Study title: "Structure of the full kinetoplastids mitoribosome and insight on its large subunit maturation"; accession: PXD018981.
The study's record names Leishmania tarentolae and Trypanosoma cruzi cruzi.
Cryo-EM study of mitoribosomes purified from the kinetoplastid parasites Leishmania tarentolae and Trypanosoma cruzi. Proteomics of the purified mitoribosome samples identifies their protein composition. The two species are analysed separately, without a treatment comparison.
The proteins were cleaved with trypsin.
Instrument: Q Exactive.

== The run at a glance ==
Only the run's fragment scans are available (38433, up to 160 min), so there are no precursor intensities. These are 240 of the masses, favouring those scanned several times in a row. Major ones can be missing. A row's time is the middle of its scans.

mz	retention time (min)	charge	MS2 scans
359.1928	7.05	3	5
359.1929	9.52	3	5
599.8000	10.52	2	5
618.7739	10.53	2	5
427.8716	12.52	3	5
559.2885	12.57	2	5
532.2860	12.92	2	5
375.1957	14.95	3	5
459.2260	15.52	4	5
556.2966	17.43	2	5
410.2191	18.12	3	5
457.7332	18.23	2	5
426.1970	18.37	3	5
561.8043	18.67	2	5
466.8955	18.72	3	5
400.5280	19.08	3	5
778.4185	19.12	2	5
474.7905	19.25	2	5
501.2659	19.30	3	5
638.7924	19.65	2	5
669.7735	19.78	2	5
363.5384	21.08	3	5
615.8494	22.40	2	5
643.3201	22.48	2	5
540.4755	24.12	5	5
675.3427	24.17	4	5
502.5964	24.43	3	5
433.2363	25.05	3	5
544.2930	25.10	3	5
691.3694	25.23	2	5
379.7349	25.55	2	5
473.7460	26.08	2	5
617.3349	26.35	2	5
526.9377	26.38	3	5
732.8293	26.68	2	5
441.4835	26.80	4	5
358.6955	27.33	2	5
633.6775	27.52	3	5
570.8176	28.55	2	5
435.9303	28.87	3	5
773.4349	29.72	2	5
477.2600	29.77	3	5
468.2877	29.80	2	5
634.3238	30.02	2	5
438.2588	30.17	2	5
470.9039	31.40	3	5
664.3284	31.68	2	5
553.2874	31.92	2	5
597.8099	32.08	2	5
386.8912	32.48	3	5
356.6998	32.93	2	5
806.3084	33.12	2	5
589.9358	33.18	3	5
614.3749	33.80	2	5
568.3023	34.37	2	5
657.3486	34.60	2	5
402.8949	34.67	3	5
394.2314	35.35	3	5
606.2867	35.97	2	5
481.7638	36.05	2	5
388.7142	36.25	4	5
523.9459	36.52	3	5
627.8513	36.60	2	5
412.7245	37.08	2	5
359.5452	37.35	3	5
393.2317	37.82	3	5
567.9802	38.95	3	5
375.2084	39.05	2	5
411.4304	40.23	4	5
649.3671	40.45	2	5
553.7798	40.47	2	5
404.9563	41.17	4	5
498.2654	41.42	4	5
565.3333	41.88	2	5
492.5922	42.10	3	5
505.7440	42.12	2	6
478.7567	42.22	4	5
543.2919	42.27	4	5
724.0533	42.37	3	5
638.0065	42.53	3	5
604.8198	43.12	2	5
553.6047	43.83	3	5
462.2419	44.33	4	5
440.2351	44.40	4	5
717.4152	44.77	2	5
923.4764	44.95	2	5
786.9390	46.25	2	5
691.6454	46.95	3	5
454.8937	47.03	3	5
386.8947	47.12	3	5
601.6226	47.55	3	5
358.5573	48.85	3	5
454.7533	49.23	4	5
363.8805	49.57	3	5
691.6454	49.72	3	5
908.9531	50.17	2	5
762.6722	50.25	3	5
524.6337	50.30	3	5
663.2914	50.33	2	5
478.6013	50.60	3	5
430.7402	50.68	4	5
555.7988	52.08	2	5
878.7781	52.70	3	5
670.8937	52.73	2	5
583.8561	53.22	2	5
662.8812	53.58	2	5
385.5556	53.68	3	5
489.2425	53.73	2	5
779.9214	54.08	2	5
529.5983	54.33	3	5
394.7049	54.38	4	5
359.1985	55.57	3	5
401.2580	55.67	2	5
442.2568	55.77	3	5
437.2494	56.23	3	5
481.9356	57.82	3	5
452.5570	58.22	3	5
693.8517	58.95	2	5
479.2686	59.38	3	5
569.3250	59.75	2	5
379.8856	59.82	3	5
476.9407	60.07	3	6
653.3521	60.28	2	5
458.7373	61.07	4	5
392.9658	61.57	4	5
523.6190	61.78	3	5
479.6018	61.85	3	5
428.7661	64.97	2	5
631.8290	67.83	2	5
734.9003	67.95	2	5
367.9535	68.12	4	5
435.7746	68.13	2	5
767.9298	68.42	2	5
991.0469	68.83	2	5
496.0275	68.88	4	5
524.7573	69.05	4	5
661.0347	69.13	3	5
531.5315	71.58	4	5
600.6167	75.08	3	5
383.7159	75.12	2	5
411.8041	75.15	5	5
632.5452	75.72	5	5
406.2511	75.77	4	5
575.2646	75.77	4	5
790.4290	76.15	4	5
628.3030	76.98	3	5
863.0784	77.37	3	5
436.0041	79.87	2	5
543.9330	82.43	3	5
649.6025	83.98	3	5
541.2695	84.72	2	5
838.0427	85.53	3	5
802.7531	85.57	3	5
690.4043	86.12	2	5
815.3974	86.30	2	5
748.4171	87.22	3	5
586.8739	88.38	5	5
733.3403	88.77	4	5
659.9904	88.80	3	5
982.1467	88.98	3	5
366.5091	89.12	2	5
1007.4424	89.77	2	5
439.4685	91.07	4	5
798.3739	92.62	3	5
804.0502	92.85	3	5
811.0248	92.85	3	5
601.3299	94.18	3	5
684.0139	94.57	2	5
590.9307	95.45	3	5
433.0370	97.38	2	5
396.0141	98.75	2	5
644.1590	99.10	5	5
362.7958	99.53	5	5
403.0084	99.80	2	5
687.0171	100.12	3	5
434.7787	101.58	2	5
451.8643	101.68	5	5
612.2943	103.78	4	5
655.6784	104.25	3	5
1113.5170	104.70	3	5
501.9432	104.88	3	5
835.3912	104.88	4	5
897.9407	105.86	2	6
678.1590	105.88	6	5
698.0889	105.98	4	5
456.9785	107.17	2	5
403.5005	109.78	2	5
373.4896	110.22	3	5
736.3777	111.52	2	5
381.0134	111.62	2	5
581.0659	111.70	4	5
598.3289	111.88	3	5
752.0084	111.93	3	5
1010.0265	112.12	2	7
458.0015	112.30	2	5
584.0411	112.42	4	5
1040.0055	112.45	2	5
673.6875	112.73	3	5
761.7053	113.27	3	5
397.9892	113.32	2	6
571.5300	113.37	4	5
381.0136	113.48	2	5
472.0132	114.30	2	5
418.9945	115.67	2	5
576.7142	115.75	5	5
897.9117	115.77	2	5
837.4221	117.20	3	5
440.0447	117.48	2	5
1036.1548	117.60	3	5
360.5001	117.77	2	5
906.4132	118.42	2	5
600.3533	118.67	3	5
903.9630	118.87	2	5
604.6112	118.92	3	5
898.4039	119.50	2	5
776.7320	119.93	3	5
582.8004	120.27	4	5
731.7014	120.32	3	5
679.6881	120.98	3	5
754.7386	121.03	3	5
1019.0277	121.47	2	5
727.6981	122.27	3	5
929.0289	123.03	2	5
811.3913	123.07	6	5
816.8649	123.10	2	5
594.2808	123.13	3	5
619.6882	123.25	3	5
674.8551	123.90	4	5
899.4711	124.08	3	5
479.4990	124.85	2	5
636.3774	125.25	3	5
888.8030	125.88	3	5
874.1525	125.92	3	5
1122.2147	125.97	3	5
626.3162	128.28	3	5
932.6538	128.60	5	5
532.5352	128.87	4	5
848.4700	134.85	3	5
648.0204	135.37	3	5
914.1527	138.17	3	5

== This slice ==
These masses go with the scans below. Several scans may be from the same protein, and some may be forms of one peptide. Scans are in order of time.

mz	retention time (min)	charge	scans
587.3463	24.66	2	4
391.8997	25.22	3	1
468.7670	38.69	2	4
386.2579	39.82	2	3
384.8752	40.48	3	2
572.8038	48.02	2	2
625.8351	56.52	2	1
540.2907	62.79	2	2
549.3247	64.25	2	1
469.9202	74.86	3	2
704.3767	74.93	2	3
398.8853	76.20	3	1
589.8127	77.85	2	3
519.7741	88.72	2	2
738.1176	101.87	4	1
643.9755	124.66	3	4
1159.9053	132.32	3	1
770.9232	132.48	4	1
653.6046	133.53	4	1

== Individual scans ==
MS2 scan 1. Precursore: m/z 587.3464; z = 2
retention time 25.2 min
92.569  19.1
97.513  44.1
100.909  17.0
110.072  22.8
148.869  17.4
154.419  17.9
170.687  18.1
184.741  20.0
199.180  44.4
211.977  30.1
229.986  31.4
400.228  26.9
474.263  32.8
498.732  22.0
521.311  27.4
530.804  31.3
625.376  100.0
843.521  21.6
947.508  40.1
Candidate: ILANHPKPQR, probability 80%; LLANHPKPQR, probability 10%
Source protein: Uncharacterized protein (LtaPh_2807600, A0A640KKH6, Leishmania tarentolae)
Marked peaks, assuming the first:
110.07	Imm-H
199.18	a2
400.23	y3
474.26	y8++
530.80	y9++
625.38	y5
947.51	y8

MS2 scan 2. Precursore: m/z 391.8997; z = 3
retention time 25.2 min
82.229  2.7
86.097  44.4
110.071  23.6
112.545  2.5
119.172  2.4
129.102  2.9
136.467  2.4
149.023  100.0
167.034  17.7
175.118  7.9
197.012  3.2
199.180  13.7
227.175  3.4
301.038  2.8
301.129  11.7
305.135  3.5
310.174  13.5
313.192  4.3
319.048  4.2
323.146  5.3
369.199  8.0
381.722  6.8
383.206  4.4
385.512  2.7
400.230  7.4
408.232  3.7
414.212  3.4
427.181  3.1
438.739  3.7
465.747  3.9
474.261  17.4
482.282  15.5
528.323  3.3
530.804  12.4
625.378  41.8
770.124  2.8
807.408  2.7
Candidate: ILANHPKPQR, probability 85%; LLANHPKPQR, probability 10%
Source protein: Uncharacterized protein (LtaPh_2807600, A0A640KKH6, Leishmania tarentolae)
Marked peaks, assuming the first:
86.10	Imm-L/I
110.07	Imm-H
175.12	y1
199.18	a2
227.18	b2
313.19	y5++
323.15	internal-ANH
381.72	y6++
383.21	y3-NH3
400.23	y3
438.74	y7++
465.75	y8-NH3++
474.26	y8++
528.32	y4
530.80	y9++
625.38	y5

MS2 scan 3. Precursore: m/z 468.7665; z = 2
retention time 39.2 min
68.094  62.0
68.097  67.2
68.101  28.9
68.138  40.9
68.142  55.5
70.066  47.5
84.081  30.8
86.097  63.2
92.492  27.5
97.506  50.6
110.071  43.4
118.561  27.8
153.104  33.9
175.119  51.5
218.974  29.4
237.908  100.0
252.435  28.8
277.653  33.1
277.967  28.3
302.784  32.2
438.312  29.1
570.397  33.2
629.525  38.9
Candidate: unassigned

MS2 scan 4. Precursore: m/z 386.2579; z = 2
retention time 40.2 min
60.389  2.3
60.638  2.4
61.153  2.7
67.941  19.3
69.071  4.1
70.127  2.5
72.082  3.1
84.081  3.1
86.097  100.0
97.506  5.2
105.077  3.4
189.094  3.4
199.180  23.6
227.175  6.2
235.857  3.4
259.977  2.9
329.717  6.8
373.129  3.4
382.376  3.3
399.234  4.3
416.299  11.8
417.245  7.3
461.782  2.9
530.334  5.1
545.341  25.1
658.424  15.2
Candidate: LLKVNGK, probability 35%; none of these, probability 65%
Source protein: Gamma carbonic dehydratase (LtaPh_1100300, A0A640KBC6, Leishmania tarentolae), if the peptide is right
Marked peaks:
72.08	Imm-V
84.08	Imm-K-NH3
86.10	Imm-L/I
199.18	a2
227.18	b2
329.72	y6++
399.23	y4-H2O
417.25	y4
545.34	y5
658.42	y6

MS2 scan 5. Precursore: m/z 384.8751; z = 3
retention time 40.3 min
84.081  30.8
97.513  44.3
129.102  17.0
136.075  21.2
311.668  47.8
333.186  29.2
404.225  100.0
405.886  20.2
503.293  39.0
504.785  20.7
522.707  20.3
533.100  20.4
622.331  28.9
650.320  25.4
Candidate: GSYRSVVAGTR, probability 90%
Source protein: Uncharacterized protein (C3747_258g29, A0A2V2VLX2, Trypanosoma cruzi)
Marked peaks:
136.08	Imm-Y
333.19	y3
404.23	y4
503.29	y5
504.79	y9++
622.33	a6
650.32	b6

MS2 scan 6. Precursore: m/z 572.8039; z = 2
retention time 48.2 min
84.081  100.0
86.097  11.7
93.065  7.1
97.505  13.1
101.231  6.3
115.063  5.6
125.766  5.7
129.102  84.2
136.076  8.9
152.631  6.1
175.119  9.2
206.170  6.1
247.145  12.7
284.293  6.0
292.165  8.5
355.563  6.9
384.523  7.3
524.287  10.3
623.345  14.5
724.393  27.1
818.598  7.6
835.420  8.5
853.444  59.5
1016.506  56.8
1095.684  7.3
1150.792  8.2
Candidate: KYETVYVSR, probability 99%
Source protein: Ribosomal protein L9 domain-containing protein (ECC02_000778, A0A7J6YHQ6, Trypanosoma cruzi)
Marked peaks:
84.08	Imm-K-NH3
136.08	Imm-Y
175.12	y1
292.17	b2
524.29	y4
623.35	y5
724.39	y6
835.42	y7-H2O
853.44	y7
1016.51	y8

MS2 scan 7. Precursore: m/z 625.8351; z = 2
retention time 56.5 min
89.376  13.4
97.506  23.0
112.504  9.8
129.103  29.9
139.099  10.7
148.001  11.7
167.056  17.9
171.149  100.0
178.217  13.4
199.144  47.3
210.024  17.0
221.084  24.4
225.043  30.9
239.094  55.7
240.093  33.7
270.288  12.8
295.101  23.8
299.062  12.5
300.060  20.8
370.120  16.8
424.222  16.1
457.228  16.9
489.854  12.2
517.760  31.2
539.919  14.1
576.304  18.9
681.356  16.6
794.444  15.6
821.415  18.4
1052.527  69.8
Candidate: VVEELEKGYGK, probability 99%
Source protein: Uncharacterized protein (C3747_258g29, A0A2V2VLX2, Trypanosoma cruzi)
Marked peaks:
129.10	y1-H2O
171.15	a2
199.14	b2
424.22	y4
457.23	b4
517.76	y9-H2O++
576.30	y10++
681.36	y6
794.44	y7
1052.53	y9

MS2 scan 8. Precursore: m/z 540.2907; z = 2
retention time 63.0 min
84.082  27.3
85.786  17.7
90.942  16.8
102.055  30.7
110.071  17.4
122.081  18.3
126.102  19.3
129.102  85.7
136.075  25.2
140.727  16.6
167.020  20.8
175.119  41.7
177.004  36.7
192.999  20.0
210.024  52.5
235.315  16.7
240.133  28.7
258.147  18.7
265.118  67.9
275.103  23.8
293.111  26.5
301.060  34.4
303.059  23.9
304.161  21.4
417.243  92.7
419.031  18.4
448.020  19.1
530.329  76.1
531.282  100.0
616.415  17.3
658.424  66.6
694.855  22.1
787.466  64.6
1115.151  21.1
Candidate: EYEKLLER, probability 99%
Source protein: Ribosomal protein L9 domain-containing protein (ECC02_000778, A0A7J6YHQ6, Trypanosoma cruzi)
Marked peaks:
84.08	Imm-K-NH3
102.06	a1
136.08	Imm-Y
175.12	y1
240.13	internal-EK-H2O
258.15	internal-EK
265.12	a2
275.10	b2-H2O
293.11	b2
304.16	y2
417.24	y3
530.33	y4
531.28	parent-H2O++
658.42	y5
787.47	y6

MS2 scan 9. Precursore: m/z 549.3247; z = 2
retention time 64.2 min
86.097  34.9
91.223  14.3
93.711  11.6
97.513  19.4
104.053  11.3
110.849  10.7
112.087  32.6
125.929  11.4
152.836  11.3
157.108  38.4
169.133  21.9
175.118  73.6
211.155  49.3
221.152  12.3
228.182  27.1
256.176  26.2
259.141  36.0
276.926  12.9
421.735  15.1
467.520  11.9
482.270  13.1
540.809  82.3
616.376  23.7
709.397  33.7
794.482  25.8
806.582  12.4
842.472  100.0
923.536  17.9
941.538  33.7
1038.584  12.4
Candidate: RVPELGGITR, probability 99%
Source protein: Uncharacterized protein (C3747_258g29, A0A2V2VLX2, Trypanosoma cruzi)
Marked peaks:
86.10	Imm-L/I
112.09	Imm-R-NH3
157.11	y1-H2O
175.12	y1
228.18	a2
256.18	b2
259.14	y2-NH3
421.74	y8++
482.27	b4
540.81	parent-NH3++
616.38	y6
709.40	b7
842.47	y8
923.54	b9
941.54	y9

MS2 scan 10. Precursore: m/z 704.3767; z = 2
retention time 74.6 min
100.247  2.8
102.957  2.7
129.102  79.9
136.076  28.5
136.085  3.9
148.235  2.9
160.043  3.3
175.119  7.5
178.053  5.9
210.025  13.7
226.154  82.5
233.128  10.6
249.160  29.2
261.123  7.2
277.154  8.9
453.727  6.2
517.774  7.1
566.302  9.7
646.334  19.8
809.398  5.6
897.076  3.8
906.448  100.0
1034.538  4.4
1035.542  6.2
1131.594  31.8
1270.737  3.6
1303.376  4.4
Candidate: YLPKPYPC[+57.0215]TIR, probability 99%
Source protein: Ribosomal protein L9 domain-containing protein (ECC02_000778, A0A7J6YHQ6, Trypanosoma cruzi)
Marked peaks:
136.08	Imm-Y
175.12	y1
226.15	internal-PK
233.13	internal-PY-CO
249.16	a2
261.12	internal-PY
277.15	b2
453.73	y7++
517.77	y8++
566.30	y9++
646.33	y5
809.40	y6
906.45	y7
1034.54	y8
1131.59	y9

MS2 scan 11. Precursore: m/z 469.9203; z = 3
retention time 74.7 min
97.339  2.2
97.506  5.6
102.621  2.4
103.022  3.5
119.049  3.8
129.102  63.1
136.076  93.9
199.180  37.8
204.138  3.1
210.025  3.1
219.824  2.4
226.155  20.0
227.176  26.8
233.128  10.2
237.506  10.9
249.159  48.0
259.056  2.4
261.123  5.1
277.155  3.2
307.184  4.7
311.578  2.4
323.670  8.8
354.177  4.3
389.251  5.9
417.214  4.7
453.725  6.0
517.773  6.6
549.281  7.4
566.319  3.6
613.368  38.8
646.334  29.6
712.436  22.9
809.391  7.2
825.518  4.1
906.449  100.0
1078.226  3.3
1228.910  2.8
Same neutral mass as scan 10, at another charge and at about the same time. Recurring here: scan 10's b2, y5, y6, y7, y7++ and y8++.
Candidate: YLPKPYPC[+57.0215]TIR, probability 99%
Source protein: Ribosomal protein L9 domain-containing protein (ECC02_000778, A0A7J6YHQ6, Trypanosoma cruzi)
Marked peaks:
136.08	Imm-Y
226.16	internal-PK
233.13	internal-PY-CO
249.16	a2
261.12	internal-PY
277.16	b2
323.67	y5++
389.25	y3
453.73	y7++
517.77	y8++
549.28	y4
646.33	y5
809.39	y6
906.45	y7

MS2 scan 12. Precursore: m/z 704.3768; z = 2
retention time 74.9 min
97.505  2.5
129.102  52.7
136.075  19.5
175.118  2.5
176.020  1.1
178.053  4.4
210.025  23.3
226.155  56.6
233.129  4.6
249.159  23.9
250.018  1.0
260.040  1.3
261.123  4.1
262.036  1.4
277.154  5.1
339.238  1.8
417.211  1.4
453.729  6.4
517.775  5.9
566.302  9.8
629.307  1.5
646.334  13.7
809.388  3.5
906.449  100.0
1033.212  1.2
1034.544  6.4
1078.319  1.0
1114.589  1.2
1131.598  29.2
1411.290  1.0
Same neutral mass as scan 11, in a different charge state and at about the same time. The peaks in common include scan 11's b2, y5, y7, y7++ and y8++.
Candidate: YLPKPYPC[+57.0215]TIR, probability 99%
Source protein: Ribosomal protein L9 domain-containing protein (ECC02_000778, A0A7J6YHQ6, Trypanosoma cruzi)
Marked peaks:
136.08	Imm-Y
175.12	y1
226.16	internal-PK
233.13	internal-PY-CO
249.16	a2
261.12	internal-PY
277.15	b2
339.24	internal-LPK
453.73	y7++
517.78	y8++
566.30	y9++
629.31	y5-NH3
646.33	y5
906.45	y7
1034.54	y8
1131.60	y9

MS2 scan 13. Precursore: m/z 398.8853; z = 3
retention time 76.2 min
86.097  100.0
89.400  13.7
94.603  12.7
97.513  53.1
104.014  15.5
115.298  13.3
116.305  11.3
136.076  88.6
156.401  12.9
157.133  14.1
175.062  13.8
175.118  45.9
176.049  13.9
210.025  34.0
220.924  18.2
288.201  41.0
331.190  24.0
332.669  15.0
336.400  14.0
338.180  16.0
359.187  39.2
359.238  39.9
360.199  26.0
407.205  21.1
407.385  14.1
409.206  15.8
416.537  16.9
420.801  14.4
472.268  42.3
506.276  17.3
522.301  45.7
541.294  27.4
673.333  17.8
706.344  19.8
Candidate: RMALSNYALR, probability 99%
Source protein: Ribosomal protein L9 domain-containing protein (ECC02_000778, A0A7J6YHQ6, Trypanosoma cruzi)
Marked peaks:
86.10	Imm-L/I
136.08	Imm-Y
175.12	y1
288.20	y2
331.19	a3
359.19	b3
359.24	y3
472.27	b4
522.30	y4
541.29	b5-H2O
706.34	y6-NH3

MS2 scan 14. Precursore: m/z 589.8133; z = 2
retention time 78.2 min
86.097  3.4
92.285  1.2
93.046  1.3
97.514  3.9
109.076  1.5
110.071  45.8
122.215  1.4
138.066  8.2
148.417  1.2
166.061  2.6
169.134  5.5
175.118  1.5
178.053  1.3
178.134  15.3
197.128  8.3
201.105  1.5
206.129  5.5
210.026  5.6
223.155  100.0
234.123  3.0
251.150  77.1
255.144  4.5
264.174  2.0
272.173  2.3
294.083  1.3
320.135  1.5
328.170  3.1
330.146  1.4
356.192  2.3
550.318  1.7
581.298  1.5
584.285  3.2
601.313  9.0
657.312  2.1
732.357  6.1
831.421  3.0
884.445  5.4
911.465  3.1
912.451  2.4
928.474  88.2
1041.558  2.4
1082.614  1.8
Candidate: HLPVMPMTPR, probability 99%
Source protein: Uncharacterized protein (LtaPh_2807600, A0A640KKH6, Leishmania tarentolae)
Marked peaks:
86.10	Imm-L/I
110.07	Imm-H
169.13	internal-PV-CO
175.12	y1
197.13	internal-PV
223.16	a2
251.15	b2
255.14	y2-NH3
272.17	y2
328.17	internal-PVM
330.15	internal-PMT
356.19	y3-NH3
581.30	parent-NH3++
584.29	y5-NH3
601.31	y5
657.31	internal-PVMPMT
732.36	y6
831.42	y7
928.47	y8
1041.56	y9

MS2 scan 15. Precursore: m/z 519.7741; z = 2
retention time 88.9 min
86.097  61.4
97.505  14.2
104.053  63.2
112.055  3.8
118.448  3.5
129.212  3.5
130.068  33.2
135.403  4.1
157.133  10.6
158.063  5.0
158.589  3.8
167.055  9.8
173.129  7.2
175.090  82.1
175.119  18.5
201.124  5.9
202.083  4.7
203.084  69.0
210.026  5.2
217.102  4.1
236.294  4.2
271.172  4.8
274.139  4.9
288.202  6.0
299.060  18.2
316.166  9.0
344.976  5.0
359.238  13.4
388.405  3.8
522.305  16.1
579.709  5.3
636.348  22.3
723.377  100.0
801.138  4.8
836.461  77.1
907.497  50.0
Compared with scan 13, the neutral mass is about 156.10 Da lighter. The peaks in common include that scan's y1, y2, y3 and y4. Shifted by that mass: that scan's b3 to 203.08 (b2 here), b4 to 316.17 (b3 here).
Candidate: MALSNYALR, probability 99%
Source protein: Ribosomal protein L9 domain-containing protein (ECC02_000778, A0A7J6YHQ6, Trypanosoma cruzi)
Marked peaks:
86.10	Imm-L/I
104.05	Imm-M
173.13	internal-LS-CO
175.09	a2
175.12	y1
201.12	internal-LS
202.08	internal-SN
203.08	b2
288.20	y2
316.17	b3
359.24	y3
522.31	y4
636.35	y5
723.38	y6
836.46	y7
907.50	y8

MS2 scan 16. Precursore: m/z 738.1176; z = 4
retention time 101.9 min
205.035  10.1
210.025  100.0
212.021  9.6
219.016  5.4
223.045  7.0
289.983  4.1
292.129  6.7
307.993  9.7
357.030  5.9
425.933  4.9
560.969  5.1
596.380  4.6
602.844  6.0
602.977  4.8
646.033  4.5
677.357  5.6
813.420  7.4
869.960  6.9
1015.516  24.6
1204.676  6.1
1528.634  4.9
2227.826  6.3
Candidate: YQSVANAWPNYWQHPSTSHVVPKPR, probability 60%; none of these, probability 40%
Source protein: Uncharacterized protein (C3747_258g29, A0A2V2VLX2, Trypanosoma cruzi), if the peptide is right
Marked peaks:
292.13	b2
596.38	y5
602.84	y11++
677.36	y17+++
1015.52	y17++
1204.68	y11

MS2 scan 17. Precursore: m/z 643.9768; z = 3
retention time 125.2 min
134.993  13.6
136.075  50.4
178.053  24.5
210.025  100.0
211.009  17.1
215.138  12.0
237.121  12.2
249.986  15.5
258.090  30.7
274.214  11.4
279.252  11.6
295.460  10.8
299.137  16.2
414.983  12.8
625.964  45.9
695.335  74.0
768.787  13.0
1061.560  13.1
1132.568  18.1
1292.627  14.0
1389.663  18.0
Candidate: LTYYPC[+57.0215]AYELMQLHK, probability 90%
Source protein: Uncharacterized protein (C3747_258g29, A0A2V2VLX2, Trypanosoma cruzi)
Marked peaks:
136.08	Imm-Y
215.14	b2
695.34	y11++
1061.56	y8
1132.57	y9
1292.63	y10
1389.66	y11

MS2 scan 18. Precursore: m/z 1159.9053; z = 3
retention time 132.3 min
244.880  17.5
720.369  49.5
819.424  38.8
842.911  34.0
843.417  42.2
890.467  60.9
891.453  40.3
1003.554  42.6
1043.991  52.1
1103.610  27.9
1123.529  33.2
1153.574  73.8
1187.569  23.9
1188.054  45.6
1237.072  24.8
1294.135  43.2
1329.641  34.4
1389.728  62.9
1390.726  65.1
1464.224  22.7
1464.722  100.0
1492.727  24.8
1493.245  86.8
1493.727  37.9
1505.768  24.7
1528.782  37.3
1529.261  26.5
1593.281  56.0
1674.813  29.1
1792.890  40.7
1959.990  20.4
Candidate: KYEAGPPELLDRAEDTWDGTEVLAVSSTAGAAR picked at isotope +2, probability 90%
Source protein: Ribosomal protein L9 domain-containing protein (ECC02_000778, A0A7J6YHQ6, Trypanosoma cruzi)
Marked peaks:
720.37	y8
819.42	y9
842.91	b15++
843.42	b15++ M+1
890.47	y10
1003.55	y11
1043.99	b18++
1123.53	y22-NH3++
1153.57	parent-NH3+++
1237.07	b22++
1294.14	y25-NH3++
1389.73	y15
1390.73	y15 M+1
1464.22	y28++
1464.72	y28++ M+1
1492.73	y29++

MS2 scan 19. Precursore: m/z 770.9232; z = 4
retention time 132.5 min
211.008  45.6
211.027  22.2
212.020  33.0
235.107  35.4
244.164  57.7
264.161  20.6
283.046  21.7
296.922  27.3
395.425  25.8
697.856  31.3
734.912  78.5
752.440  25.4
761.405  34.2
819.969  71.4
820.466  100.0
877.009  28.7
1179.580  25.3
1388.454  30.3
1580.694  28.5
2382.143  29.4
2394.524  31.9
Candidate: YAIYATPEAYALLGLPVVDHGIHKEIPK picked at isotope +2, probability 60%; none of these, probability 40%
Source protein: Ribosomal protein L9 domain-containing protein (ECC02_000778, A0A7J6YHQ6, Trypanosoma cruzi), if the peptide is right
Marked peaks:
235.11	b2
244.16	y2
734.91	y13++
819.97	y15++
820.47	y15++ M+1

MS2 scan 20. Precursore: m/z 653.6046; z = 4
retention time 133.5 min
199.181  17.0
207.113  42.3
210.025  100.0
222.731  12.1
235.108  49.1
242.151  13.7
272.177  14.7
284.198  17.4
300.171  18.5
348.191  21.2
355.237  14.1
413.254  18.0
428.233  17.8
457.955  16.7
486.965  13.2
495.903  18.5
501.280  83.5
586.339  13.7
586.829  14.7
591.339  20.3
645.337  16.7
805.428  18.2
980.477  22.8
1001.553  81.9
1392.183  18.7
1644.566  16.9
Candidate: YAIYATPEAYALLGLPVVDHGIHK, probability 90%
Source protein: Ribosomal protein L9 domain-containing protein (ECC02_000778, A0A7J6YHQ6, Trypanosoma cruzi)
Marked peaks:
207.11	a2
235.11	b2
284.20	internal-LLG
348.19	b3
355.24	internal-ALLG
501.28	y9++
586.34	y11++
591.34	y5
805.43	y7
980.48	b9
1001.55	y9

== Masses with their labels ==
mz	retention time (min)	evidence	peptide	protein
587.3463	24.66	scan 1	ILANHPKPQR (I or L uncertain)	Uncharacterized protein (A0A640KKH6)
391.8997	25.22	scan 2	ILANHPKPQR	Uncharacterized protein (A0A640KKH6)
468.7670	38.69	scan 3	unknown	-
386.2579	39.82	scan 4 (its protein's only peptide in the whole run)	LLKVNGK (only a guess)	Gamma carbonic dehydratase (A0A640KBC6), if the peptide is right (rests on one peptide)
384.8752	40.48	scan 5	GSYRSVVAGTR	Uncharacterized protein (A0A2V2VLX2)
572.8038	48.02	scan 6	KYETVYVSR	Ribosomal protein L9 domain-containing protein (A0A7J6YHQ6)
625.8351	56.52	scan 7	VVEELEKGYGK	Uncharacterized protein (A0A2V2VLX2)
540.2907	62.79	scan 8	EYEKLLER	Ribosomal protein L9 domain-containing protein (A0A7J6YHQ6)
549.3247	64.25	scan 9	RVPELGGITR	Uncharacterized protein (A0A2V2VLX2)
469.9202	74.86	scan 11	YLPKPYPC[+57.0215]TIR	Ribosomal protein L9 domain-containing protein (A0A7J6YHQ6)
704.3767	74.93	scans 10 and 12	YLPKPYPC[+57.0215]TIR	Ribosomal protein L9 domain-containing protein (A0A7J6YHQ6)
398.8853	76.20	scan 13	RMALSNYALR	Ribosomal protein L9 domain-containing protein (A0A7J6YHQ6)
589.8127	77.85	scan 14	HLPVMPMTPR	Uncharacterized protein (A0A640KKH6)
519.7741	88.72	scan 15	MALSNYALR	Ribosomal protein L9 domain-containing protein (A0A7J6YHQ6)
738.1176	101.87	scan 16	YQSVANAWPNYWQHPSTSHVVPKPR (uncertain)	Uncharacterized protein (A0A2V2VLX2), if the peptide is right
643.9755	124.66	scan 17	LTYYPC[+57.0215]AYELMQLHK	Uncharacterized protein (A0A2V2VLX2)
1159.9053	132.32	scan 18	KYEAGPPELLDRAEDTWDGTEVLAVSSTAGAAR picked at isotope +2	Ribosomal protein L9 domain-containing protein (A0A7J6YHQ6)
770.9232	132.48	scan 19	YAIYATPEAYALLGLPVVDHGIHKEIPK picked at isotope +2 (uncertain)	Ribosomal protein L9 domain-containing protein (A0A7J6YHQ6), if the peptide is right
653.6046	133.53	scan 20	YAIYATPEAYALLGLPVVDHGIHK	Ribosomal protein L9 domain-containing protein (A0A7J6YHQ6)

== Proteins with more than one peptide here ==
- Scans 1, 2 and 14: 2 peptides of Uncharacterized protein (LtaPh_2807600, A0A640KKH6, Leishmania tarentolae). These scans cover residues 94-103 and 107-116 of its 185 residues.
- Scans 5, 7, 9 and 17: 4 peptides of Uncharacterized protein (C3747_258g29, A0A2V2VLX2, Trypanosoma cruzi). These scans cover residues 8-18, 24-38, 107-117 and 167-176 of its 188 residues. Scan 16 may belong here too.
- Scans 6, 8, 10, 11, 12, 13, 15, 18 and 20: 7 peptides of Ribosomal protein L9 domain-containing protein (ECC02_000778, A0A7J6YHQ6, Trypanosoma cruzi). These scans cover residues 171-180, 202-212, 250-258, 270-293, 301-308 and 326-358 of its 380 residues. Scan 19 may belong here too.